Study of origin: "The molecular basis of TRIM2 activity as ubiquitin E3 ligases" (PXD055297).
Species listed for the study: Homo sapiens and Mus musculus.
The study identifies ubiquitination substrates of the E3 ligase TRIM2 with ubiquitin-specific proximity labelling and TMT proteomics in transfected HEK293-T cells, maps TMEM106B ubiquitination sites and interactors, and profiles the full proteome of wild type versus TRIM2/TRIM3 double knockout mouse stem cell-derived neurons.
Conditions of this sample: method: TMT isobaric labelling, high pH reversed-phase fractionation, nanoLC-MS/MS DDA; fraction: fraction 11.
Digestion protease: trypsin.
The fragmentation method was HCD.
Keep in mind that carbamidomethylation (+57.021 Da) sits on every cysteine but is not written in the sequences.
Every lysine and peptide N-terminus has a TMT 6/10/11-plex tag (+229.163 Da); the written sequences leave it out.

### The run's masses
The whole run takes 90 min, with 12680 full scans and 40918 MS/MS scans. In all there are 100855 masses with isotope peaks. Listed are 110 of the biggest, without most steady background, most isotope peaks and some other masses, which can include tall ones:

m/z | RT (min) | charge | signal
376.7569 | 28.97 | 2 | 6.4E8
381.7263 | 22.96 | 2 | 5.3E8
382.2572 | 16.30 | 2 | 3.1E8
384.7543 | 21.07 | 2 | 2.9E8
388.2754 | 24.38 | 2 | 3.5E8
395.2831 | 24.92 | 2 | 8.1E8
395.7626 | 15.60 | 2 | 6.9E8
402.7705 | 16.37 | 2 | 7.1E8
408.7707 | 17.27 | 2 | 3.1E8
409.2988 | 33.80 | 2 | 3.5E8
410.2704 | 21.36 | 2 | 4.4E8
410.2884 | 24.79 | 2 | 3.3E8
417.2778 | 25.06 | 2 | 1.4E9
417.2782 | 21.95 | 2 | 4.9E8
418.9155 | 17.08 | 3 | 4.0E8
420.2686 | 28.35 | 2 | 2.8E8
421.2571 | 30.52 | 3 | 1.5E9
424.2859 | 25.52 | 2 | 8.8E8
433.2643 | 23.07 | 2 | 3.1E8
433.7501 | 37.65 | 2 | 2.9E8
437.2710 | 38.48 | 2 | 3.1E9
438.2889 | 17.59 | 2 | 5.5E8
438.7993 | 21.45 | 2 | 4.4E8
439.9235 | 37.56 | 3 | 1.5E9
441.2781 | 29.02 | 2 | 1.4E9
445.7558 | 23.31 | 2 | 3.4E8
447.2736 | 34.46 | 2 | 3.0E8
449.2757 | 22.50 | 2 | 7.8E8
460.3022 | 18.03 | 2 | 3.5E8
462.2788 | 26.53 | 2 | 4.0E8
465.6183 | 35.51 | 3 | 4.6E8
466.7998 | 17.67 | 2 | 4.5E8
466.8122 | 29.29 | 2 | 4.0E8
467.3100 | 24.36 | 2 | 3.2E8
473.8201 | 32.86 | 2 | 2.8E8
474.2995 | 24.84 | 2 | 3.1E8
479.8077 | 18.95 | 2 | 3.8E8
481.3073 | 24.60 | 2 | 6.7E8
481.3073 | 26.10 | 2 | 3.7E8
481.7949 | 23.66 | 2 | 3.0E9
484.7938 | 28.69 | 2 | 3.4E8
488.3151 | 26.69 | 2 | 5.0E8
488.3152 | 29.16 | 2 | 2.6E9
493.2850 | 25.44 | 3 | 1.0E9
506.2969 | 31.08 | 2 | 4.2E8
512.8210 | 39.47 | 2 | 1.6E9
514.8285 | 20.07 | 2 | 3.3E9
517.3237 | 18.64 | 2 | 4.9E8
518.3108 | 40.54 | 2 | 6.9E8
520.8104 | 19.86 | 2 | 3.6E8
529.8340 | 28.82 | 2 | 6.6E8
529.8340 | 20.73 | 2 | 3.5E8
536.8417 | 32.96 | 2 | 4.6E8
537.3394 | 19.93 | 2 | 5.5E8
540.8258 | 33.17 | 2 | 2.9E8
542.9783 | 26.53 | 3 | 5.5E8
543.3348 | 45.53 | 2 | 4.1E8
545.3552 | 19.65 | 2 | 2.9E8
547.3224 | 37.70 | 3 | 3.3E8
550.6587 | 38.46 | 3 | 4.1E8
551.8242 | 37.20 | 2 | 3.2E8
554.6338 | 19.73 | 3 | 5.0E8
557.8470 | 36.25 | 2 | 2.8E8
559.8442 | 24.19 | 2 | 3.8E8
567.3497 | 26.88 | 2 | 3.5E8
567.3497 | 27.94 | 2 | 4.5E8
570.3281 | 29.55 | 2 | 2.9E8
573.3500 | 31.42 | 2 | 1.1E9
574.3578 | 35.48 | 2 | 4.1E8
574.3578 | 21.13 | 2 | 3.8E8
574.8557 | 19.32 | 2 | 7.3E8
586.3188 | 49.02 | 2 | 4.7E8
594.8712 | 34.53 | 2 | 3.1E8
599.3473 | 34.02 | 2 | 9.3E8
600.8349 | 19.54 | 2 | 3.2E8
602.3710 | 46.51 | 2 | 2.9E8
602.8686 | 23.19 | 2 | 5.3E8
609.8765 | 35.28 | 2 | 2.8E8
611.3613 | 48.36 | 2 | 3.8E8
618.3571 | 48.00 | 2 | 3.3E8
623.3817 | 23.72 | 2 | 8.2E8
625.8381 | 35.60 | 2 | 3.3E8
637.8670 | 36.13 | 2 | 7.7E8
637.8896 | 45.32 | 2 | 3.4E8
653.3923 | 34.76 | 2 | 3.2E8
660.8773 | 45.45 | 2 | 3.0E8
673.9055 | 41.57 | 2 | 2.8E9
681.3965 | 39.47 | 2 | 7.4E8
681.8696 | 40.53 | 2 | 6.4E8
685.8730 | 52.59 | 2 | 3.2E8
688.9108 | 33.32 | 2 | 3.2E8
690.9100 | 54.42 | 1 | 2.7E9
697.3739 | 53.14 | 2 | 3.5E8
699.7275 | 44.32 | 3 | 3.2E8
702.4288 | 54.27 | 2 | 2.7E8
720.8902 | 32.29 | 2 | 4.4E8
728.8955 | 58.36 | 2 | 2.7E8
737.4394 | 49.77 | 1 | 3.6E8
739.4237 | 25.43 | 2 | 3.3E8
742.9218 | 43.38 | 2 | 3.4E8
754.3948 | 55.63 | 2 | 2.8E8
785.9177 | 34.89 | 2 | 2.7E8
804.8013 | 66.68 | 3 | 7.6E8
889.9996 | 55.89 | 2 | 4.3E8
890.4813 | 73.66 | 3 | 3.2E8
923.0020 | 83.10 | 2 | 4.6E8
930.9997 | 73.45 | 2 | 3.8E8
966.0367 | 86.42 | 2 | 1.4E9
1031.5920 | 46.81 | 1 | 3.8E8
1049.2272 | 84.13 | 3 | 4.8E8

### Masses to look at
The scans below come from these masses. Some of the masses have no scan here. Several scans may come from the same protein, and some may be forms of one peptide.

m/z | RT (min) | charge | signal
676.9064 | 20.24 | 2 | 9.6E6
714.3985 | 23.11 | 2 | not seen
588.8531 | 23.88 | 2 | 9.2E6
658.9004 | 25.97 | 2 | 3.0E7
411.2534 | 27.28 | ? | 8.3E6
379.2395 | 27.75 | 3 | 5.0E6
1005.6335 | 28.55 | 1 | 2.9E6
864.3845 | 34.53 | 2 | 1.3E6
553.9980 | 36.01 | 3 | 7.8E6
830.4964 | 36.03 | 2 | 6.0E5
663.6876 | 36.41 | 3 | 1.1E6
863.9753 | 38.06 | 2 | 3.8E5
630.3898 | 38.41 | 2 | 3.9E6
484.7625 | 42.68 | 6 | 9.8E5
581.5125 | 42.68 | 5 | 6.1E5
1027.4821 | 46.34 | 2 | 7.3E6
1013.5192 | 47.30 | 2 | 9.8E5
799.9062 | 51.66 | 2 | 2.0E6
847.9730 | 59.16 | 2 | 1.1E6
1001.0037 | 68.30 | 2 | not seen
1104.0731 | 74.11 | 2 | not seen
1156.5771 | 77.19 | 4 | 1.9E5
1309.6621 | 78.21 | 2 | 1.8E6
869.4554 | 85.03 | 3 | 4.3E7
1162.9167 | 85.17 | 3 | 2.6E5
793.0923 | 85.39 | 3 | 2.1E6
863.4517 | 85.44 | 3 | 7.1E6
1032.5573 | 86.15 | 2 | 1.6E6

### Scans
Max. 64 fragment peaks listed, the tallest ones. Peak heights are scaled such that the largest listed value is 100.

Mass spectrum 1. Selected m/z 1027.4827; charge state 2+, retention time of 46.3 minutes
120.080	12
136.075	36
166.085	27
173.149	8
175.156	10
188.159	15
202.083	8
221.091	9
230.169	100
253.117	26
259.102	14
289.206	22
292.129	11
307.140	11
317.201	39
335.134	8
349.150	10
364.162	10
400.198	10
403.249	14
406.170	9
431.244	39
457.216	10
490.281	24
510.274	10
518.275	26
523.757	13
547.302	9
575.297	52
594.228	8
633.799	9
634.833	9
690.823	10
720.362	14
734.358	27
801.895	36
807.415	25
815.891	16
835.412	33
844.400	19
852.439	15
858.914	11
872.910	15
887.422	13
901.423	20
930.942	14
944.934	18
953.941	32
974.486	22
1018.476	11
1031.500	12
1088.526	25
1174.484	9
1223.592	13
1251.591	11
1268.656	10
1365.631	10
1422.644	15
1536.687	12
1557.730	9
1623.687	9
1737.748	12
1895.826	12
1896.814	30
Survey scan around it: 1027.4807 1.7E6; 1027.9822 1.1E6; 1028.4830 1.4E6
Top candidate: none found

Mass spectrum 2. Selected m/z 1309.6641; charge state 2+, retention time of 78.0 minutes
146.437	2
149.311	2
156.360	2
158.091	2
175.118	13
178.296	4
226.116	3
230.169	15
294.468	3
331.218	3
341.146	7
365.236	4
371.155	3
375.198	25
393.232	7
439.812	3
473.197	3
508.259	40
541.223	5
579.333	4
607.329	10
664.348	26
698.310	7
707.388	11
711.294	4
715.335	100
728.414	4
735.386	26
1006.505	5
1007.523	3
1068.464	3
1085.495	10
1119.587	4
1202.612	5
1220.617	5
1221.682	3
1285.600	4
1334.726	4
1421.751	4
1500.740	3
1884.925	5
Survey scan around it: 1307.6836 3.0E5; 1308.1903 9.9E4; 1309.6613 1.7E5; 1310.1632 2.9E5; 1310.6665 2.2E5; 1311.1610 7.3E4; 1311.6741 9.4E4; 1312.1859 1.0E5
Top candidate: YDVGAPSSITISLPGTDPQDAER
Chance of being right: 99%
Annotation: 175.12 y1 | 375.20 y3 | 715.34 y6 | 1285.60 y12 | 393.23 b1 | 508.26 b2 | 607.33 b3 | 664.35 b4 | 735.39 b5 | 1006.51 b8 | 1119.59 b9 | 158.09 y1-NH3 | 473.20 y4-NH3 | 698.31 y6-NH3 | 1068.46 y10-NH3 | 1202.61 b10-H2O | 365.24 a1 | 579.33 a3 | 707.39 a5 | 226.12 internal-PQ | 341.15 internal-DPQ | 371.16 internal-PGTD | 541.22 internal-PQDAE | 230.17 tag ion

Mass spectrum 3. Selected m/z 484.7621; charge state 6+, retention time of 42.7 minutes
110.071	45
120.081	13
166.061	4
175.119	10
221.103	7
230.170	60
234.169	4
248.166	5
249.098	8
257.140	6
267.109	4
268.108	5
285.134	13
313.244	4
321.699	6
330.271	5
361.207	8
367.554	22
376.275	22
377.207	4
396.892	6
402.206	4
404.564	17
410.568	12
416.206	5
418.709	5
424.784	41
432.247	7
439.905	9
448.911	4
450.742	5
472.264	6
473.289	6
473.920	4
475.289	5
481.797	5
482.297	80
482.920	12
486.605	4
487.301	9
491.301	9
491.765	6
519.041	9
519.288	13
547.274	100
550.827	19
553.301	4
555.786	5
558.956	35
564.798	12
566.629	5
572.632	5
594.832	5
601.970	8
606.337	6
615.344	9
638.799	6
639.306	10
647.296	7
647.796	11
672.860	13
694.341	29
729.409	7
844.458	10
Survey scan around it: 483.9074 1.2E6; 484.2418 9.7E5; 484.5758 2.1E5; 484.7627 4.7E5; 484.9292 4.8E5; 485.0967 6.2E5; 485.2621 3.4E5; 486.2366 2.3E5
Top candidate: MADFHKEELDEHDKDK
Chance of being right: 99%
Annotation: 376.28 y1 | 491.30 y2 | 424.78 y3(2+) | 482.30 y4(2+) | 550.83 y5(2+) | 367.55 y5(3+) | 615.34 y6(2+) | 410.57 y6(3+) | 672.86 y7(2+) | 448.91 y7(3+) | 729.41 y8(2+) | 486.61 y8(3+) | 572.63 y10(3+) | 361.21 b1 | 432.25 b2 | 547.27 b3 | 694.34 b4 | 416.21 b5(2+) | 594.83 b6(2+) | 396.89 b6(3+) | 439.91 b7(3+) | 482.92 b8(3+) | 558.96 b10(3+) | 601.97 b11(3+) | 473.29 y2-H2O | 606.34 y6-H2O(2+) | 249.10 internal-EH-H2O | 257.14 internal-FH-CO | 267.11 internal-EH | 285.13 internal-FH | 110.07 H immonium | 120.08 F immonium | 230.17 tag ion

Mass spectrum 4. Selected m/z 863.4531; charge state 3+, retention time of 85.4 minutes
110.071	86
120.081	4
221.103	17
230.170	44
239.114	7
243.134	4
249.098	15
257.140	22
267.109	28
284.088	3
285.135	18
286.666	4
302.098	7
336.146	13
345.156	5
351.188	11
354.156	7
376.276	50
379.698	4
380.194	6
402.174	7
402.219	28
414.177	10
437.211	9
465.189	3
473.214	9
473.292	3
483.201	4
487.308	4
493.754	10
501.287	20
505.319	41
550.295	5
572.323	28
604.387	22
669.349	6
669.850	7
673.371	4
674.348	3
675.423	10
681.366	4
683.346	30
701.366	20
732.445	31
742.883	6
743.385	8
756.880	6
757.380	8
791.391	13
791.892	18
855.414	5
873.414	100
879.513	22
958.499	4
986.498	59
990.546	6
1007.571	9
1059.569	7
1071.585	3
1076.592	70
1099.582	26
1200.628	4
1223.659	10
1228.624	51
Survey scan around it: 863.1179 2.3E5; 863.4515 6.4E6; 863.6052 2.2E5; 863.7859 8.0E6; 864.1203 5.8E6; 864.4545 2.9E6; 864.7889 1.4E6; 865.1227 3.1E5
Top candidate: GDVAEGDLIEHFS[Dehydrated]QFGAVEK
Chance of being right: 90%
Annotation: 376.28 y1 | 505.32 y2 | 604.39 y3 | 675.42 y4 | 732.45 y5 | 879.51 y6 | 1007.57 y7 | 1076.59 y8 | 1223.66 y9 | 402.22 b2 | 501.29 b3 | 572.32 b4 | 701.37 b5 | 873.41 b7 | 986.50 b8 | 1099.58 b9 | 1228.62 b10 | 683.35 b11(2+) | 756.88 b12(2+) | 791.39 b13(2+) | 855.41 b14(2+) | 487.31 y2-H2O | 990.55 y7-NH3 | 1059.57 y8-NH3 | 473.29 a3 | 673.37 a5 | 958.50 a8 | 1071.59 a9 | 1200.63 a10 | 239.11 internal-EH-CO | 243.13 internal-IE | 249.10 internal-EH-H2O | 257.14 internal-HF-CO | 267.11 internal-EH | 284.09 internal-EGD-H2O | 285.14 internal-HF | 302.10 internal-EGD | 336.15 internal-HFS[Dehydrated]-H2O | 345.16 internal-FS[Dehydrated]Q | 354.16 internal-HFS[Dehydrated] | 380.19 internal-IEH | 402.17 internal-S[Dehydrated]QFG | 414.18 internal-EHF | 483.20 internal-EHFS[Dehydrated] | 110.07 H immonium | 120.08 F immonium | 230.17 tag ion | 757.38 b12(2+)+i | 791.89 b13(2+)+i

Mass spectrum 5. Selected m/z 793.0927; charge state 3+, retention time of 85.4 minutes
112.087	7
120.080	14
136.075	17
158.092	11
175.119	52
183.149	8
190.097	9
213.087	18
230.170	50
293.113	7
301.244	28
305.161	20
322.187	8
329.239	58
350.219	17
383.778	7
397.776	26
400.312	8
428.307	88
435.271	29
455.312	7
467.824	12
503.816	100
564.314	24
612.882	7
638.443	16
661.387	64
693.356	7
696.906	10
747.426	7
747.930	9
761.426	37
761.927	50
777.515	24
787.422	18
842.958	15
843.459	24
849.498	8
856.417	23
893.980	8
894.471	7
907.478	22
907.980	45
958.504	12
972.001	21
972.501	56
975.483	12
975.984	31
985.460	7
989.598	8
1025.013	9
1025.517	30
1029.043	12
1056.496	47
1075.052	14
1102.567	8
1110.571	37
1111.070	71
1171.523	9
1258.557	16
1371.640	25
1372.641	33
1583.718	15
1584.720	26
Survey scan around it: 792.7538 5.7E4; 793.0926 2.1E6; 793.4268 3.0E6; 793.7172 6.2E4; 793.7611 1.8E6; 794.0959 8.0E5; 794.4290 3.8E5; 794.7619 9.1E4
Top candidate: VVPIRPDLSDAEYEELFR
Chance of being right: 99%
Annotation: 175.12 y1 | 322.19 y2 | 435.27 y3 | 564.31 y4 | 693.36 y5 | 856.42 y6 | 985.46 y7 | 1056.50 y8 | 1171.52 y9 | 1258.56 y10 | 1371.64 y11 | 1583.72 y13 | 975.48 y16(2+) | 1025.01 y17(2+) | 329.24 b1 | 428.31 b2 | 638.44 b4 | 397.78 b5(2+) | 503.82 b7(2+) | 661.39 b10(2+) | 696.91 b11(2+) | 761.43 b12(2+) | 842.96 b13(2+) | 907.48 b14(2+) | 972.00 b15(2+) | 158.09 y1-NH3 | 305.16 y2-NH3 | 777.52 b5-NH3 | 989.60 b7-NH3 | 301.24 a1 | 400.31 a2 | 787.42 parent-NH3(3+) | 213.09 internal-PD | 293.11 internal-EY | 112.09 R-NH3 immonium | 120.08 F immonium | 136.08 Y immonium | 230.17 tag ion | 761.93 b12(2+)+i | 843.46 b13(2+)+i | 907.98 b14(2+)+i | 1372.64 y11+i | 1584.72 y13+i

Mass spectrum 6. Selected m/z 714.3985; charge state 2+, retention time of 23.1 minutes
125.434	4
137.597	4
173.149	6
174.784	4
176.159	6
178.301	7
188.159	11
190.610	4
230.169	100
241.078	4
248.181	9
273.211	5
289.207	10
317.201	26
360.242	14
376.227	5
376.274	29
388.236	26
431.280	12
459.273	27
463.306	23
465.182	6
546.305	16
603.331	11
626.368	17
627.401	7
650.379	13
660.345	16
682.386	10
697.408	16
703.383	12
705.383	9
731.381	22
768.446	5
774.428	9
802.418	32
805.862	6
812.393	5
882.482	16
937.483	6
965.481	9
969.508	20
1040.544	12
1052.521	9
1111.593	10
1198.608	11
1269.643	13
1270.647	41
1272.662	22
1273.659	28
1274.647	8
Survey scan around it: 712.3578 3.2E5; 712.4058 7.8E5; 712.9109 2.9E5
Top candidate: SAASGGAAYSK
Chance of being right: 99%
Annotation: 376.27 y1 | 463.31 y2 | 626.37 y3 | 697.41 y4 | 768.45 y5 | 882.48 y7 | 969.51 y8 | 1040.54 y9 | 1111.59 y10 | 317.20 b1 | 388.24 b2 | 459.27 b3 | 546.31 b4 | 603.33 b5 | 660.35 b6 | 731.38 b7 | 802.42 b8 | 965.48 b9 | 1052.52 b10 | 289.21 a1 | 360.24 a2 | 431.28 a3 | 774.43 a8 | 937.48 a9 | 705.38 parent-H2O(2+) | 230.17 tag ion

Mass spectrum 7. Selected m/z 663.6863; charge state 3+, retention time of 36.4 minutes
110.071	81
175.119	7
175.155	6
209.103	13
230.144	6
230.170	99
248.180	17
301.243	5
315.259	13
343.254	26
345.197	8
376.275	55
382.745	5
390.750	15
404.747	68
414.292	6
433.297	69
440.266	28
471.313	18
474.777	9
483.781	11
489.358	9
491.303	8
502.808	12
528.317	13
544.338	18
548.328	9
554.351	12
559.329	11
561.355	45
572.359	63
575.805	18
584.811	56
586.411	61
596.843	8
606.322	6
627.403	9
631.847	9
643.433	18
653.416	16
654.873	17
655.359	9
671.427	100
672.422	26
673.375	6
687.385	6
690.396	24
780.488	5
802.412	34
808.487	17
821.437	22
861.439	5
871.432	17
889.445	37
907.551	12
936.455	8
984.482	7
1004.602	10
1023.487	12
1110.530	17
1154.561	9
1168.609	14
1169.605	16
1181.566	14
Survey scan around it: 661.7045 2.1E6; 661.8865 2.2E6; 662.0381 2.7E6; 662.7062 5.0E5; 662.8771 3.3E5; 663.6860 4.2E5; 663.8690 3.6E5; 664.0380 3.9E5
Top candidate: LQTVHASSDMEQGK
Chance of being right: 99%
Annotation: 376.28 y1 | 433.30 y2 | 561.36 y3 | 690.40 y4 | 821.44 y5 | 1023.49 y7 | 1110.53 y8 | 1181.57 y9 | 343.25 b1 | 471.31 b2 | 572.36 b3 | 671.43 b4 | 808.49 b5 | 404.75 b5(2+) | 440.27 b6(2+) | 483.78 b7(2+) | 1168.61 b9 | 584.81 b9(2+) | 673.38 y4-NH3 | 554.35 b3-H2O | 653.42 b4-H2O | 474.78 b7-H2O(2+) | 575.81 b9-H2O(2+) | 315.26 a1 | 643.43 a4 | 780.49 a5 | 209.10 internal-HA | 110.07 H immonium | 230.17 tag ion | 1169.61 b9+i
Probably co-isolated: LSEQDSPPPSHPLK [z=3] - 489.36 y2 | 559.33 b3 | 586.41 y3 | 687.39 b4 | 802.41 b5 | 889.45 b6 | 907.55 y6 | 1004.60 y7

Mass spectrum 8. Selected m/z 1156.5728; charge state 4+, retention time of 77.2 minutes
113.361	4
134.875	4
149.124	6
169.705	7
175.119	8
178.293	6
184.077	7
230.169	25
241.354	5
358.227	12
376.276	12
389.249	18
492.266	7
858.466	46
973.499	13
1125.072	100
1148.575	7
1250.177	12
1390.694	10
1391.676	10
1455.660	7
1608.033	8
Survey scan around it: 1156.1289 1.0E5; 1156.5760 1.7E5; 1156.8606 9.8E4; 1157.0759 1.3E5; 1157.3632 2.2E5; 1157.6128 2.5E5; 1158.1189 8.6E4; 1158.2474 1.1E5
Top candidate: no peptide assigned

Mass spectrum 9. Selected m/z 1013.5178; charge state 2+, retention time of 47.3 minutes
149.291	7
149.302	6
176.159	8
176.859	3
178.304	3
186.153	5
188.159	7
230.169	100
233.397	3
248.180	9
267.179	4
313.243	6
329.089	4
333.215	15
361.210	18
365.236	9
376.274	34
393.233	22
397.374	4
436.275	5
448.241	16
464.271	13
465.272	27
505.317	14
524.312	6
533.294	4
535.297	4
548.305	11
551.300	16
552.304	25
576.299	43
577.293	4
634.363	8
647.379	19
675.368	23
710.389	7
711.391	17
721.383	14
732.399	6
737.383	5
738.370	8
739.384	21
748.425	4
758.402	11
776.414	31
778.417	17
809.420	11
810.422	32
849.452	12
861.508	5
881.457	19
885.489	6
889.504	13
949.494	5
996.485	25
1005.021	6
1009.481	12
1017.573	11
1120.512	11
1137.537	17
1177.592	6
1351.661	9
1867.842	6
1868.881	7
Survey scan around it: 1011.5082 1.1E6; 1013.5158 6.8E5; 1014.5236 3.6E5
Top candidate: MSQVTIQCAGSEEK
Chance of being right: 99%
Annotation: 376.27 y1 | 505.32 y2 | 634.36 y3 | 721.38 y4 | 778.42 y5 | 849.45 y6 | 1009.48 y7 | 1137.54 y8 | 1351.66 y10 | 361.21 b1 | 448.24 b2 | 576.30 b3 | 675.37 b4 | 776.41 b5 | 889.50 b6 | 1177.59 b8 | 1120.51 y8-NH3 | 758.40 b5-H2O | 333.22 a1 | 548.31 a3 | 748.43 a5 | 861.51 a6 | 230.17 tag ion

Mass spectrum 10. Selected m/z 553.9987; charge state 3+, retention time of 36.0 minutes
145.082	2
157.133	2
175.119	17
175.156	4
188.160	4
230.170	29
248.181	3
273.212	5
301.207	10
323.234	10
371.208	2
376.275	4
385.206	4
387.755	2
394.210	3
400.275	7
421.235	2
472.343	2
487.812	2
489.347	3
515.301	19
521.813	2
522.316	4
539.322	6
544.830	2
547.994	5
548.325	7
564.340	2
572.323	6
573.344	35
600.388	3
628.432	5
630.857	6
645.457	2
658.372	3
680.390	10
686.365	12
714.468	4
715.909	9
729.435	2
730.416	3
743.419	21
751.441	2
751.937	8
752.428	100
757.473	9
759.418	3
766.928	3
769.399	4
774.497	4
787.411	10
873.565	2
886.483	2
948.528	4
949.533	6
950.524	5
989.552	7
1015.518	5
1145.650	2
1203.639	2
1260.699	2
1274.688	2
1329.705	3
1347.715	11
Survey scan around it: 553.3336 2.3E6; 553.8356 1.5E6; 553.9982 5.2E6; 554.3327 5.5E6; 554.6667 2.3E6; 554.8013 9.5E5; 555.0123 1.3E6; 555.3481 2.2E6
Top candidate: AVDGNTVELKR
Chance of being right: 99%
Annotation: 175.12 y1 | 645.46 y3 | 323.23 y3(2+) | 774.50 y4 | 387.76 y4(2+) | 873.57 y5 | 487.81 y6(2+) | 544.83 y7(2+) | 573.34 y8(2+) | 1260.70 y9 | 630.86 y9(2+) | 680.39 y10(2+) | 301.21 b1 | 400.28 b2 | 515.30 b3 | 572.32 b4 | 686.37 b5 | 787.41 b6 | 886.48 b7 | 1015.52 b8 | 628.43 y3-NH3 | 757.47 y4-NH3 | 564.34 y8-H2O(2+) | 769.40 b6-H2O | 273.21 a1 | 658.37 a5 | 759.42 a6 | 547.99 parent-H2O(3+) | 548.33 parent-NH3(3+) | 600.39 internal-ELK | 230.17 tag ion

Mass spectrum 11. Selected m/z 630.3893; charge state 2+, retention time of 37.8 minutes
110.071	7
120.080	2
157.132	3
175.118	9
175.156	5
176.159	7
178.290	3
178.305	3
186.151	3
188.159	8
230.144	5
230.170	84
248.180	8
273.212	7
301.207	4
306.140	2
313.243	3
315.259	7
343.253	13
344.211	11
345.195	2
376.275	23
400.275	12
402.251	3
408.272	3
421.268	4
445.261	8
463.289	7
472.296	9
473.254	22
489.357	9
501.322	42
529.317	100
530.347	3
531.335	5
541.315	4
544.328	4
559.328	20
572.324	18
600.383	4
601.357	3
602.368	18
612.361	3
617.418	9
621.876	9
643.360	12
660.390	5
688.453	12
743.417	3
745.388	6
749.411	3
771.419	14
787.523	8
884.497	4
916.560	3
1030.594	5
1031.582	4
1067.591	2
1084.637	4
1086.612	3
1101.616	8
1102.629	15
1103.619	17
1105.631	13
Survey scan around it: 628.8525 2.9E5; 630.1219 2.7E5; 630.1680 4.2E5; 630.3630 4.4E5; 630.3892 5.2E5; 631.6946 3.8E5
Top candidate: NEVAQLK
Chance of being right: 99%
Annotation: 376.28 y1 | 489.36 y2 | 617.42 y3 | 688.45 y4 | 787.52 y5 | 916.56 y6 | 344.21 b1 | 473.25 b2 | 572.32 b3 | 643.36 b4 | 771.42 b5 | 884.50 b6 | 600.38 y3-NH3 | 445.26 a2 | 544.33 a3 | 621.88 parent-NH3(2+) | 230.17 tag ion

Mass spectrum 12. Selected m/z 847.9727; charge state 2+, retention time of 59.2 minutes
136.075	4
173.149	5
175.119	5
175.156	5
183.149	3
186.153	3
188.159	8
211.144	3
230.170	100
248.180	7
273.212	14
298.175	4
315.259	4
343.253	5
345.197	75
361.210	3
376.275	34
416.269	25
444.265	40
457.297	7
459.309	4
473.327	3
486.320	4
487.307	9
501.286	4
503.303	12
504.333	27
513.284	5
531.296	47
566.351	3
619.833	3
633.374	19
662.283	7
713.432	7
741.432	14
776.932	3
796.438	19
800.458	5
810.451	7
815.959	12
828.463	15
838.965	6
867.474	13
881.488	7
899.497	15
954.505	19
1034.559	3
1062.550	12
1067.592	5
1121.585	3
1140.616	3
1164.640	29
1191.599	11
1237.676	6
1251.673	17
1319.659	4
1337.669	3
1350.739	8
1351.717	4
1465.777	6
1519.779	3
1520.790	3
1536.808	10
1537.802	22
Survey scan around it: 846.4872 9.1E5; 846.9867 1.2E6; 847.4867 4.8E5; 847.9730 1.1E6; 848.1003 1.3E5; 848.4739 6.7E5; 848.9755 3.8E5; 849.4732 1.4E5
Top candidate: DVSPLSAYEQK
Chance of being right: 99%
Annotation: 376.28 y1 | 504.33 y2 | 633.37 y3 | 796.44 y4 | 867.47 y5 | 954.51 y6 | 1067.59 y7 | 1164.64 y8 | 1251.67 y9 | 1350.74 y10 | 345.20 b1 | 444.27 b2 | 531.30 b3 | 741.43 b5 | 828.46 b6 | 899.50 b7 | 1191.60 b9 | 1319.66 b10 | 486.32 y2-H2O | 487.31 y2-NH3 | 513.28 b3-H2O | 810.45 b6-H2O | 881.49 b7-H2O | 416.27 a2 | 503.30 a3 | 713.43 a5 | 838.97 parent-H2O(2+) | 183.15 internal-PL-CO | 211.14 internal-PL | 298.18 internal-SPL | 136.08 Y immonium | 230.17 tag ion

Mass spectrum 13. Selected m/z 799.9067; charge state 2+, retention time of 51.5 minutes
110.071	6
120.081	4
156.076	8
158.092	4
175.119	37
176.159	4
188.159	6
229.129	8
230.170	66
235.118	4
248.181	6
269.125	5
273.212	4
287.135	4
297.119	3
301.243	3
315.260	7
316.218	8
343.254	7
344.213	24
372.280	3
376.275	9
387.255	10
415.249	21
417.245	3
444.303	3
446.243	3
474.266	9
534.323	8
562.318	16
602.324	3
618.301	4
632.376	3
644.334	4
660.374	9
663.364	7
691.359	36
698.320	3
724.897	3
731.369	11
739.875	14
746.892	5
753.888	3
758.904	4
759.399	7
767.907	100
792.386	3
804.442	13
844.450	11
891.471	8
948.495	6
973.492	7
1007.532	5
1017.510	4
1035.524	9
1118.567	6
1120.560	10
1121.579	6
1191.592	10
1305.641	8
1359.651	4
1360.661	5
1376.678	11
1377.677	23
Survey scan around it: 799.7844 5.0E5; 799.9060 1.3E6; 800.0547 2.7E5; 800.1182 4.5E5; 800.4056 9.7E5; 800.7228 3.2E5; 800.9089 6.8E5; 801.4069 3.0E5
Top candidate: NAFEISGSM[Oxidation]IER
Chance of being right: 99%
Annotation: 175.12 y1 | 417.25 y3 | 344.21 b1 | 415.25 b2 | 562.32 b3 | 691.36 b4 | 804.44 b5 | 891.47 b6 | 948.50 b7 | 1035.52 b8 | 158.09 y1-NH3 | 287.14 y2-NH3 | 644.33 y6-CH4SO | 731.37 y7-CH4SO | 844.45 y8-CH4SO | 973.49 y9-CH4SO | 1120.56 y10-CH4SO | 1191.59 y11-CH4SO | 1017.51 b8-H2O | 1118.57 b9-CH4SO | 316.22 a1 | 387.26 a2 | 534.32 a3 | 663.36 a4 | 1007.53 a8 | 767.91 parent-CH4SO(2+) | 120.08 F immonium | 230.17 tag ion

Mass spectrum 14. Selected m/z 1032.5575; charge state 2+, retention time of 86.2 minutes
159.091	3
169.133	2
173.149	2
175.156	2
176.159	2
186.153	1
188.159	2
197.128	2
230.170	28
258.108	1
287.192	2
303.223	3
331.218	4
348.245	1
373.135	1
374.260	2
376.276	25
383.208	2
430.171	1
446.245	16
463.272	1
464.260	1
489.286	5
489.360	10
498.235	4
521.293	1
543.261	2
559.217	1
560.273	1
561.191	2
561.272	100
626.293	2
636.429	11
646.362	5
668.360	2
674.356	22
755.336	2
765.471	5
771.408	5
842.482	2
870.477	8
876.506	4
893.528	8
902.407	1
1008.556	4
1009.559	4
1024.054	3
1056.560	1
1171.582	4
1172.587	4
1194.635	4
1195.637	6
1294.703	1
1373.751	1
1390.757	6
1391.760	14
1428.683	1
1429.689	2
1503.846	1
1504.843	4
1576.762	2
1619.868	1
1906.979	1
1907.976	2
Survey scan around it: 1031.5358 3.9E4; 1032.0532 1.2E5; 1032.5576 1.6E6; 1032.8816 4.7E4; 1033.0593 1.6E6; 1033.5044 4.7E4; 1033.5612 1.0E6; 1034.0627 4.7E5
Top candidate: TDDIPVWDQEFLK
Chance of being right: 99%
Annotation: 376.28 y1 | 489.36 y2 | 636.43 y3 | 765.47 y4 | 893.53 y5 | 1008.56 y6 | 1194.64 y7 | 1390.76 y9 | 1503.85 y10 | 331.22 b1 | 446.25 b2 | 561.27 b3 | 674.36 b4 | 771.41 b5 | 870.48 b6 | 1056.56 b7 | 1171.58 b8 | 1428.68 b10 | 876.51 y5-NH3 | 543.26 b3-H2O | 303.22 a1 | 646.36 a4 | 842.48 a6 | 169.13 internal-PV-CO | 197.13 internal-PV | 258.11 internal-QE | 373.14 internal-DQE | 383.21 internal-PVW | 430.17 internal-WDQ | 498.24 internal-PVWD | 559.22 internal-WDQE | 626.29 internal-PVWDQ | 755.34 internal-PVWDQE | 159.09 W immonium | 230.17 tag ion | 1009.56 y6+i | 1172.59 b8+i | 1195.64 y7+i

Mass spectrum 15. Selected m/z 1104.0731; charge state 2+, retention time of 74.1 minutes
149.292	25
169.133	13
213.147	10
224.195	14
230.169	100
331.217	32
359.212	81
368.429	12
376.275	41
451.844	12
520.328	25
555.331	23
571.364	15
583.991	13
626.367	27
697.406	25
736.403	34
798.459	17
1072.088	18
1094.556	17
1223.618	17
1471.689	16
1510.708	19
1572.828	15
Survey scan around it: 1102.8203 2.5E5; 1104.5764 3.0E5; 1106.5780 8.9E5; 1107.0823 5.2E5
Top candidate: EPVAATWEATWSEGSK
Chance of being right: 99%
Annotation: 376.28 y1 | 520.33 y3 | 736.40 y5 | 1094.56 y8 | 1223.62 y9 | 1510.71 y11 | 359.21 b1 | 555.33 b3 | 626.37 b4 | 697.41 b5 | 798.46 b6 | 331.22 a1 | 230.17 tag ion

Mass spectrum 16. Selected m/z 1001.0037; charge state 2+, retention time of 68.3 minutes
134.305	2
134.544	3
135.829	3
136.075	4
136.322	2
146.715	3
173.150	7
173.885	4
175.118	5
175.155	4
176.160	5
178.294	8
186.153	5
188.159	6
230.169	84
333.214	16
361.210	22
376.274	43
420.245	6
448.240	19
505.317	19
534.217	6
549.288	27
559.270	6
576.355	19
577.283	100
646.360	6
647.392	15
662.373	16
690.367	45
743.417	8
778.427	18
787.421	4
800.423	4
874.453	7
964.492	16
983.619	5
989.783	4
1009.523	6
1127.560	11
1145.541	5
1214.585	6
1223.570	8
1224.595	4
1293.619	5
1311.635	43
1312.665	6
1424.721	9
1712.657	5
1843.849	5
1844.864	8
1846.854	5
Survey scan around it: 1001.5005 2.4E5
Top candidate: MSELPSYGEMAAEK
Chance of being right: 99%
Annotation: 376.27 y1 | 505.32 y2 | 576.36 y3 | 647.39 y4 | 778.43 y5 | 964.49 y7 | 1127.56 y8 | 1214.59 y9 | 1311.64 y10 | 1424.72 y11 | 361.21 b1 | 448.24 b2 | 577.28 b3 | 690.37 b4 | 787.42 b5 | 874.45 b6 | 1223.57 b9 | 1293.62 y10-H2O | 559.27 b3-H2O | 333.21 a1 | 420.25 a2 | 549.29 a3 | 662.37 a4 | 534.22 internal-PSYGE | 136.08 Y immonium | 230.17 tag ion

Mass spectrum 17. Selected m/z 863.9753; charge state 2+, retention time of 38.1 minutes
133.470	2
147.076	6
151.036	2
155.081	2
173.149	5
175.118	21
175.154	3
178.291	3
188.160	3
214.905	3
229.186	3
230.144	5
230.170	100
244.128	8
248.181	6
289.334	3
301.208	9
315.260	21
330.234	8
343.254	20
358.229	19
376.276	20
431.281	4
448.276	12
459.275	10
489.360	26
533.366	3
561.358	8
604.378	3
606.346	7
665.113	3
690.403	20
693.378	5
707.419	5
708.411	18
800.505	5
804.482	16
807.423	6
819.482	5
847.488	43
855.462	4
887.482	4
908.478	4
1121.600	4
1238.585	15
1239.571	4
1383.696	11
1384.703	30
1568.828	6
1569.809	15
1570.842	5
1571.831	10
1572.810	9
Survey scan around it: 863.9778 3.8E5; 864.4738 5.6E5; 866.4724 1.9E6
Top candidate: QTFSGGTSQDIK
Chance of being right: 99%
Annotation: 376.28 y1 | 489.36 y2 | 819.48 y5 | 1121.60 y9 | 358.23 b1 | 459.28 b2 | 606.35 b3 | 693.38 b4 | 807.42 b6 | 1238.59 b10 | 330.23 a1 | 431.28 a2 | 855.46 parent-NH3(2+) | 230.17 tag ion

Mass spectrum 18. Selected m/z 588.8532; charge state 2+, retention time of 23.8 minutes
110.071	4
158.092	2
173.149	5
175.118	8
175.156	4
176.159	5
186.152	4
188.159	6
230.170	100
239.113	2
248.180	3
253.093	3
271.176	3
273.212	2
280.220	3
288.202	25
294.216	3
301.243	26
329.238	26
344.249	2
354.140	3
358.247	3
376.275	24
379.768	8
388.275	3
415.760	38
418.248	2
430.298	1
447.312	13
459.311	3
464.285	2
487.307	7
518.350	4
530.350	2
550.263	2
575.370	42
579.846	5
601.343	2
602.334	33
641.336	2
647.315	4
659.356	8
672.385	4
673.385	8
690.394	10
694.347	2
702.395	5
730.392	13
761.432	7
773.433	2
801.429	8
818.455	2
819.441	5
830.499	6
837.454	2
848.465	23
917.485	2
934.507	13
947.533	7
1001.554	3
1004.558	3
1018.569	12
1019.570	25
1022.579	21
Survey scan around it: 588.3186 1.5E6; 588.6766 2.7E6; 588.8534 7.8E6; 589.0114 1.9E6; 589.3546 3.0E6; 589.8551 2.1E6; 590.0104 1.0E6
Top candidate: VSADGAAK
Chance of being right: 99%
Annotation: 376.28 y1 | 447.31 y2 | 518.35 y3 | 575.37 y4 | 690.39 y5 | 761.43 y6 | 848.47 y7 | 329.24 b1 | 487.31 b3 | 602.33 b4 | 659.36 b5 | 730.39 b6 | 801.43 b7 | 672.39 y5-H2O | 301.24 a1 | 388.28 a2 | 459.31 a3 | 702.40 a6 | 773.43 a7 | 579.85 parent-H2O(2+) | 230.17 tag ion

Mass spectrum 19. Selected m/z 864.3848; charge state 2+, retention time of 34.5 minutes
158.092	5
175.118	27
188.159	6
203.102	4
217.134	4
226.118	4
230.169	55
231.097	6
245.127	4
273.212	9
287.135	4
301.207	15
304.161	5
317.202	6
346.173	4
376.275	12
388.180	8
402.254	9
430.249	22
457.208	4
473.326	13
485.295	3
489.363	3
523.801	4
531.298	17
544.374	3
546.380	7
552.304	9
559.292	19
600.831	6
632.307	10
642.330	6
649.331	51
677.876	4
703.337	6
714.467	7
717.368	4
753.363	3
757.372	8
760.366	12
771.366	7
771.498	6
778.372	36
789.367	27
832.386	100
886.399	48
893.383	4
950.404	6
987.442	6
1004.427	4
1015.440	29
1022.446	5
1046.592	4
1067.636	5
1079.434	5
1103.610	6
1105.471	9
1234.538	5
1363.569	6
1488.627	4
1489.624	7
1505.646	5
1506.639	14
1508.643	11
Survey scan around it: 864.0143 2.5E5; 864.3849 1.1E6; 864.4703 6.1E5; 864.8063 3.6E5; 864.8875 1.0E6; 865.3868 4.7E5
Top candidate: AEEM[Oxidation]EDEPFTER
Chance of being right: 99%
Annotation: 175.12 y1 | 304.16 y2 | 649.33 y5 | 778.37 y6 | 1022.45 y8 | 301.21 b1 | 430.25 b2 | 559.29 b3 | 950.40 b6 | 1079.43 b7 | 158.09 y1-NH3 | 287.14 y2-NH3 | 388.18 y3-NH3 | 632.31 y5-NH3 | 760.37 y6-H2O | 1004.43 y8-H2O | 1105.47 y9-CH4SO | 1363.57 y11-CH4SO | 642.33 b4-CH4SO | 771.37 b5-CH4SO | 886.40 b6-CH4SO | 1015.44 b7-CH4SO | 273.21 a1 | 402.25 a2 | 531.30 a3 | 832.39 parent-CH4SO(2+) | 346.17 internal-PFT | 230.17 tag ion

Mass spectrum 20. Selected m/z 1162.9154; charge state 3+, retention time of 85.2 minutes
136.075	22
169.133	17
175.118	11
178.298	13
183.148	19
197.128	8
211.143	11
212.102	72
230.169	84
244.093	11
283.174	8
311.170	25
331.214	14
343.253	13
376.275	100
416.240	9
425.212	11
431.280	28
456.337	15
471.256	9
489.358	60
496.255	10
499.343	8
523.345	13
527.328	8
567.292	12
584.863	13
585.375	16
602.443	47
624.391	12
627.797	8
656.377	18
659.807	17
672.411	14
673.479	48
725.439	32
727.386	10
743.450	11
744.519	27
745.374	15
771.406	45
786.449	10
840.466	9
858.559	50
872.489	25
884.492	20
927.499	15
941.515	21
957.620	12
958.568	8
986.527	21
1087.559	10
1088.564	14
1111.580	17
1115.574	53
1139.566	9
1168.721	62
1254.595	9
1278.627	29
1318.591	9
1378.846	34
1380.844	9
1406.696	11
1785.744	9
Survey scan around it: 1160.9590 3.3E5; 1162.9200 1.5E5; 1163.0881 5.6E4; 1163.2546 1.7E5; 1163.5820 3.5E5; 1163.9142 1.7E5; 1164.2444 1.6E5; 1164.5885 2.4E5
Top candidate: TM[Oxidation]LEDLGM[Oxidation]DNEGDDDPVPLPNVNAAILK
Chance of being right: 90%
Annotation: 376.28 y1 | 489.36 y2 | 602.44 y3 | 673.48 y4 | 744.52 y5 | 858.56 y6 | 957.62 y7 | 1168.72 y9 | 584.86 y9(2+) | 1378.85 y11 | 331.21 b1 | 656.38 b4-CH4SO | 771.41 b5-CH4SO | 884.49 b6-CH4SO | 941.52 b7-CH4SO | 311.17 internal-PNV | 425.21 internal-PNVN | 230.17 tag ion

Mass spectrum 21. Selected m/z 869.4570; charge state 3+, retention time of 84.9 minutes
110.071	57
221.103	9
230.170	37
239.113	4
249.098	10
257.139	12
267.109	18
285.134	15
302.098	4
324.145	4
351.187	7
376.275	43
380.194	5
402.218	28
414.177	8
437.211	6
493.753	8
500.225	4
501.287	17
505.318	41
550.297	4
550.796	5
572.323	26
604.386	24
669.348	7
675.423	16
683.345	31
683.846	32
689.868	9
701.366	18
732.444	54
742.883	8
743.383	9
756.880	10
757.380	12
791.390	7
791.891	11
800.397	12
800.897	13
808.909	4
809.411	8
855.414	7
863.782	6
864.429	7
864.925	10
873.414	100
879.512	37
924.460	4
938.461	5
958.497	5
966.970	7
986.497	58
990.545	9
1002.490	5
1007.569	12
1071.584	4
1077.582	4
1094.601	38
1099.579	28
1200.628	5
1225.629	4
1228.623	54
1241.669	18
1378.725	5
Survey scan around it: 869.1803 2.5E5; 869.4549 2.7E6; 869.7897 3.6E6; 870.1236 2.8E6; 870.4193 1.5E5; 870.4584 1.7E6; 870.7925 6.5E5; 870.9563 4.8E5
Compared with scan 4, the neutral mass is about 18.01 Da heavier. The peaks in common include that scan's b12(2+), y1, y2, y3, y4, y5, y6 and y7. Shifted by that mass, divided by the ion's charge: that scan's b13(2+) to 800.40, b14(2+) to 864.43, y8 to 1094.60, y9 to 1241.67.
Top candidate: GDVAEGDLIEHFSQFGAVEK
Chance of being right: 99%
Annotation: 376.28 y1 | 505.32 y2 | 604.39 y3 | 675.42 y4 | 732.44 y5 | 879.51 y6 | 1007.57 y7 | 1094.60 y8 | 1241.67 y9 | 1378.73 y10 | 689.87 y10(2+) | 402.22 b2 | 501.29 b3 | 572.32 b4 | 701.37 b5 | 873.41 b7 | 986.50 b8 | 1099.58 b9 | 1228.62 b10 | 683.35 b11(2+) | 756.88 b12(2+) | 800.40 b13(2+) | 864.43 b14(2+) | 990.55 y7-NH3 | 1077.58 y8-NH3 | 791.39 b13-H2O(2+) | 958.50 a8 | 1071.58 a9 | 1200.63 a10 | 863.78 parent-NH3(3+) | 239.11 internal-EH-CO | 249.10 internal-EH-H2O | 257.14 internal-HF-CO | 267.11 internal-EH | 285.13 internal-HF | 302.10 internal-EGD | 380.19 internal-IEH | 414.18 internal-EHF | 500.23 internal-HFSQ | 110.07 H immonium | 230.17 tag ion | 683.85 b11(2+)+i | 757.38 b12(2+)+i | 791.89 b13-H2O(2+)+i | 800.90 b13(2+)+i | 864.93 b14(2+)+i

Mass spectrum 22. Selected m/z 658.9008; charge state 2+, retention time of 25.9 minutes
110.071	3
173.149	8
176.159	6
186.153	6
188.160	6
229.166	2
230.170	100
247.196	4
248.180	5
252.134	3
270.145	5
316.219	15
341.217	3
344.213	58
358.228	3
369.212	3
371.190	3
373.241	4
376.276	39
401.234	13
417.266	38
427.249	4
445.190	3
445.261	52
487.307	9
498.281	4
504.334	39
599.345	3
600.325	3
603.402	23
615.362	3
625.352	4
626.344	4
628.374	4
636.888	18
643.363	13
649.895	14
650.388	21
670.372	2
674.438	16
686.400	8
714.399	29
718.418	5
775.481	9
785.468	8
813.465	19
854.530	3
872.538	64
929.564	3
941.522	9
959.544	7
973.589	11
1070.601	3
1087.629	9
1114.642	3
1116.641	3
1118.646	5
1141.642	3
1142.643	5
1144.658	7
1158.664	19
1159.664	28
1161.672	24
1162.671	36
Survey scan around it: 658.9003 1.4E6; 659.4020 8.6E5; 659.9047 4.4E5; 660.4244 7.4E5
Top candidate: NTPTAVQK
Chance of being right: 99%
Annotation: 376.28 y1 | 504.33 y2 | 603.40 y3 | 674.44 y4 | 775.48 y5 | 872.54 y6 | 973.59 y7 | 344.21 b1 | 445.26 b2 | 643.36 b4 | 714.40 b5 | 813.47 b6 | 941.52 b7 | 487.31 y2-NH3 | 854.53 y6-H2O | 427.25 b2-H2O | 625.35 b4-H2O | 316.22 a1 | 417.27 a2 | 615.36 a4 | 686.40 a5 | 785.47 a6 | 649.90 parent-H2O(2+) | 650.39 parent-NH3(2+) | 252.13 internal-PTA-H2O | 270.15 internal-PTA | 369.21 internal-PTAV | 371.19 internal-TPTA | 230.17 tag ion

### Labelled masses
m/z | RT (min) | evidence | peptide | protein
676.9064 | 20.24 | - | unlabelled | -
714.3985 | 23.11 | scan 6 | SAASGGAAYSK | Thrap3
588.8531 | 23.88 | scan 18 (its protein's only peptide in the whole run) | VSADGAAK | Hmgn1 (rests on one peptide)
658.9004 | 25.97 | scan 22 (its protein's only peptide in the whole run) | NTPTAVQK | Itm2a (rests on one peptide)
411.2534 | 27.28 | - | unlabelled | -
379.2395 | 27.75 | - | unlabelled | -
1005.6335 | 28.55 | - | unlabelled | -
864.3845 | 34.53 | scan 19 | AEEM[Oxidation]EDEPFTER | Thrap3
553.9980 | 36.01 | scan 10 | AVDGNTVELKR | Hnrnpa0
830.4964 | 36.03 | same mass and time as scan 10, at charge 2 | AVDGNTVELKR | Hnrnpa0
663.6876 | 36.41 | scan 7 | LQTVHASSDMEQGK | Ehbp1
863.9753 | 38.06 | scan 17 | QTFSGGTSQDIK | Thrap3
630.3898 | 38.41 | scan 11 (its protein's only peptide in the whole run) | NEVAQLK | Atf2 (or a close relative) (rests on one peptide)
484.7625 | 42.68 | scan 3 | MADFHKEELDEHDKDK | Thrap3
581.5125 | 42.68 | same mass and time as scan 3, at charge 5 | MADFHKEELDEHDKDK | Thrap3
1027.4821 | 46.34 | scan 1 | unlabelled | -
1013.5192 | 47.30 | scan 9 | MSQVTIQCAGSEEK | Arhgef7
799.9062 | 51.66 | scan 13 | NAFEISGSM[Oxidation]IER | Arhgef7
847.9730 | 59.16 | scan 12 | DVSPLSAYEQK | Ehbp1
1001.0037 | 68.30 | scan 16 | MSELPSYGEMAAEK | Ehbp1
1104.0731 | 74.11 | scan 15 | EPVAATWEATWSEGSK | Lmo7
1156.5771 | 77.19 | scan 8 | unlabelled | -
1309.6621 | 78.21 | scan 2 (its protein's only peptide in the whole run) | YDVGAPSSITISLPGTDPQDAER | Tmem115 (rests on one peptide)
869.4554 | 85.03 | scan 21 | GDVAEGDLIEHFSQFGAVEK | Hnrnpa0
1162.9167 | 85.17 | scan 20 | TM[Oxidation]LEDLGM[Oxidation]DNEGDDDPVPLPNVNAAILK | Skp1
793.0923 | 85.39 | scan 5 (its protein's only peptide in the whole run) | VVPIRPDLSDAEYEELFR | Ggh (rests on one peptide)
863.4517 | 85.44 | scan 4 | GDVAEGDLIEHFS[Dehydrated]QFGAVEK | Hnrnpa0
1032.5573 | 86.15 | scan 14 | TDDIPVWDQEFLK | Skp1

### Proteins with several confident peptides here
- Scans 3, 6, 17 and 19: 4 peptides of Thyroid hormone receptor-associated protein 3 (Thrap3, Q569Z6). These scans cover residues 204-215, 336-346, 419-434 and 482-493 of its 951 residues.
- Scans 4, 10 and 21: 2 peptides of Heterogeneous nuclear ribonucleoprotein A0 (Hnrnpa0, Q9CX86). These scans cover residues 71-81 and 107-126 of its 305 residues.
- Scans 7, 12 and 16: 3 peptides of EH domain-binding protein 1 (Ehbp1, Q69ZW3). These scans cover residues 717-741 and 885-898 of its 1231 residues.
- Scans 9 and 13: 2 peptides of Rho guanine nucleotide exchange factor 7 (Arhgef7, Q9ES28). These scans cover residues 462-475 and 523-534 of its 862 residues.
- Scans 14 and 20: 2 peptides of S-phase kinase-associated protein 1 (Skp1, Q3TL58). These scans cover residues 29-56 and 82-94 of its 163 residues.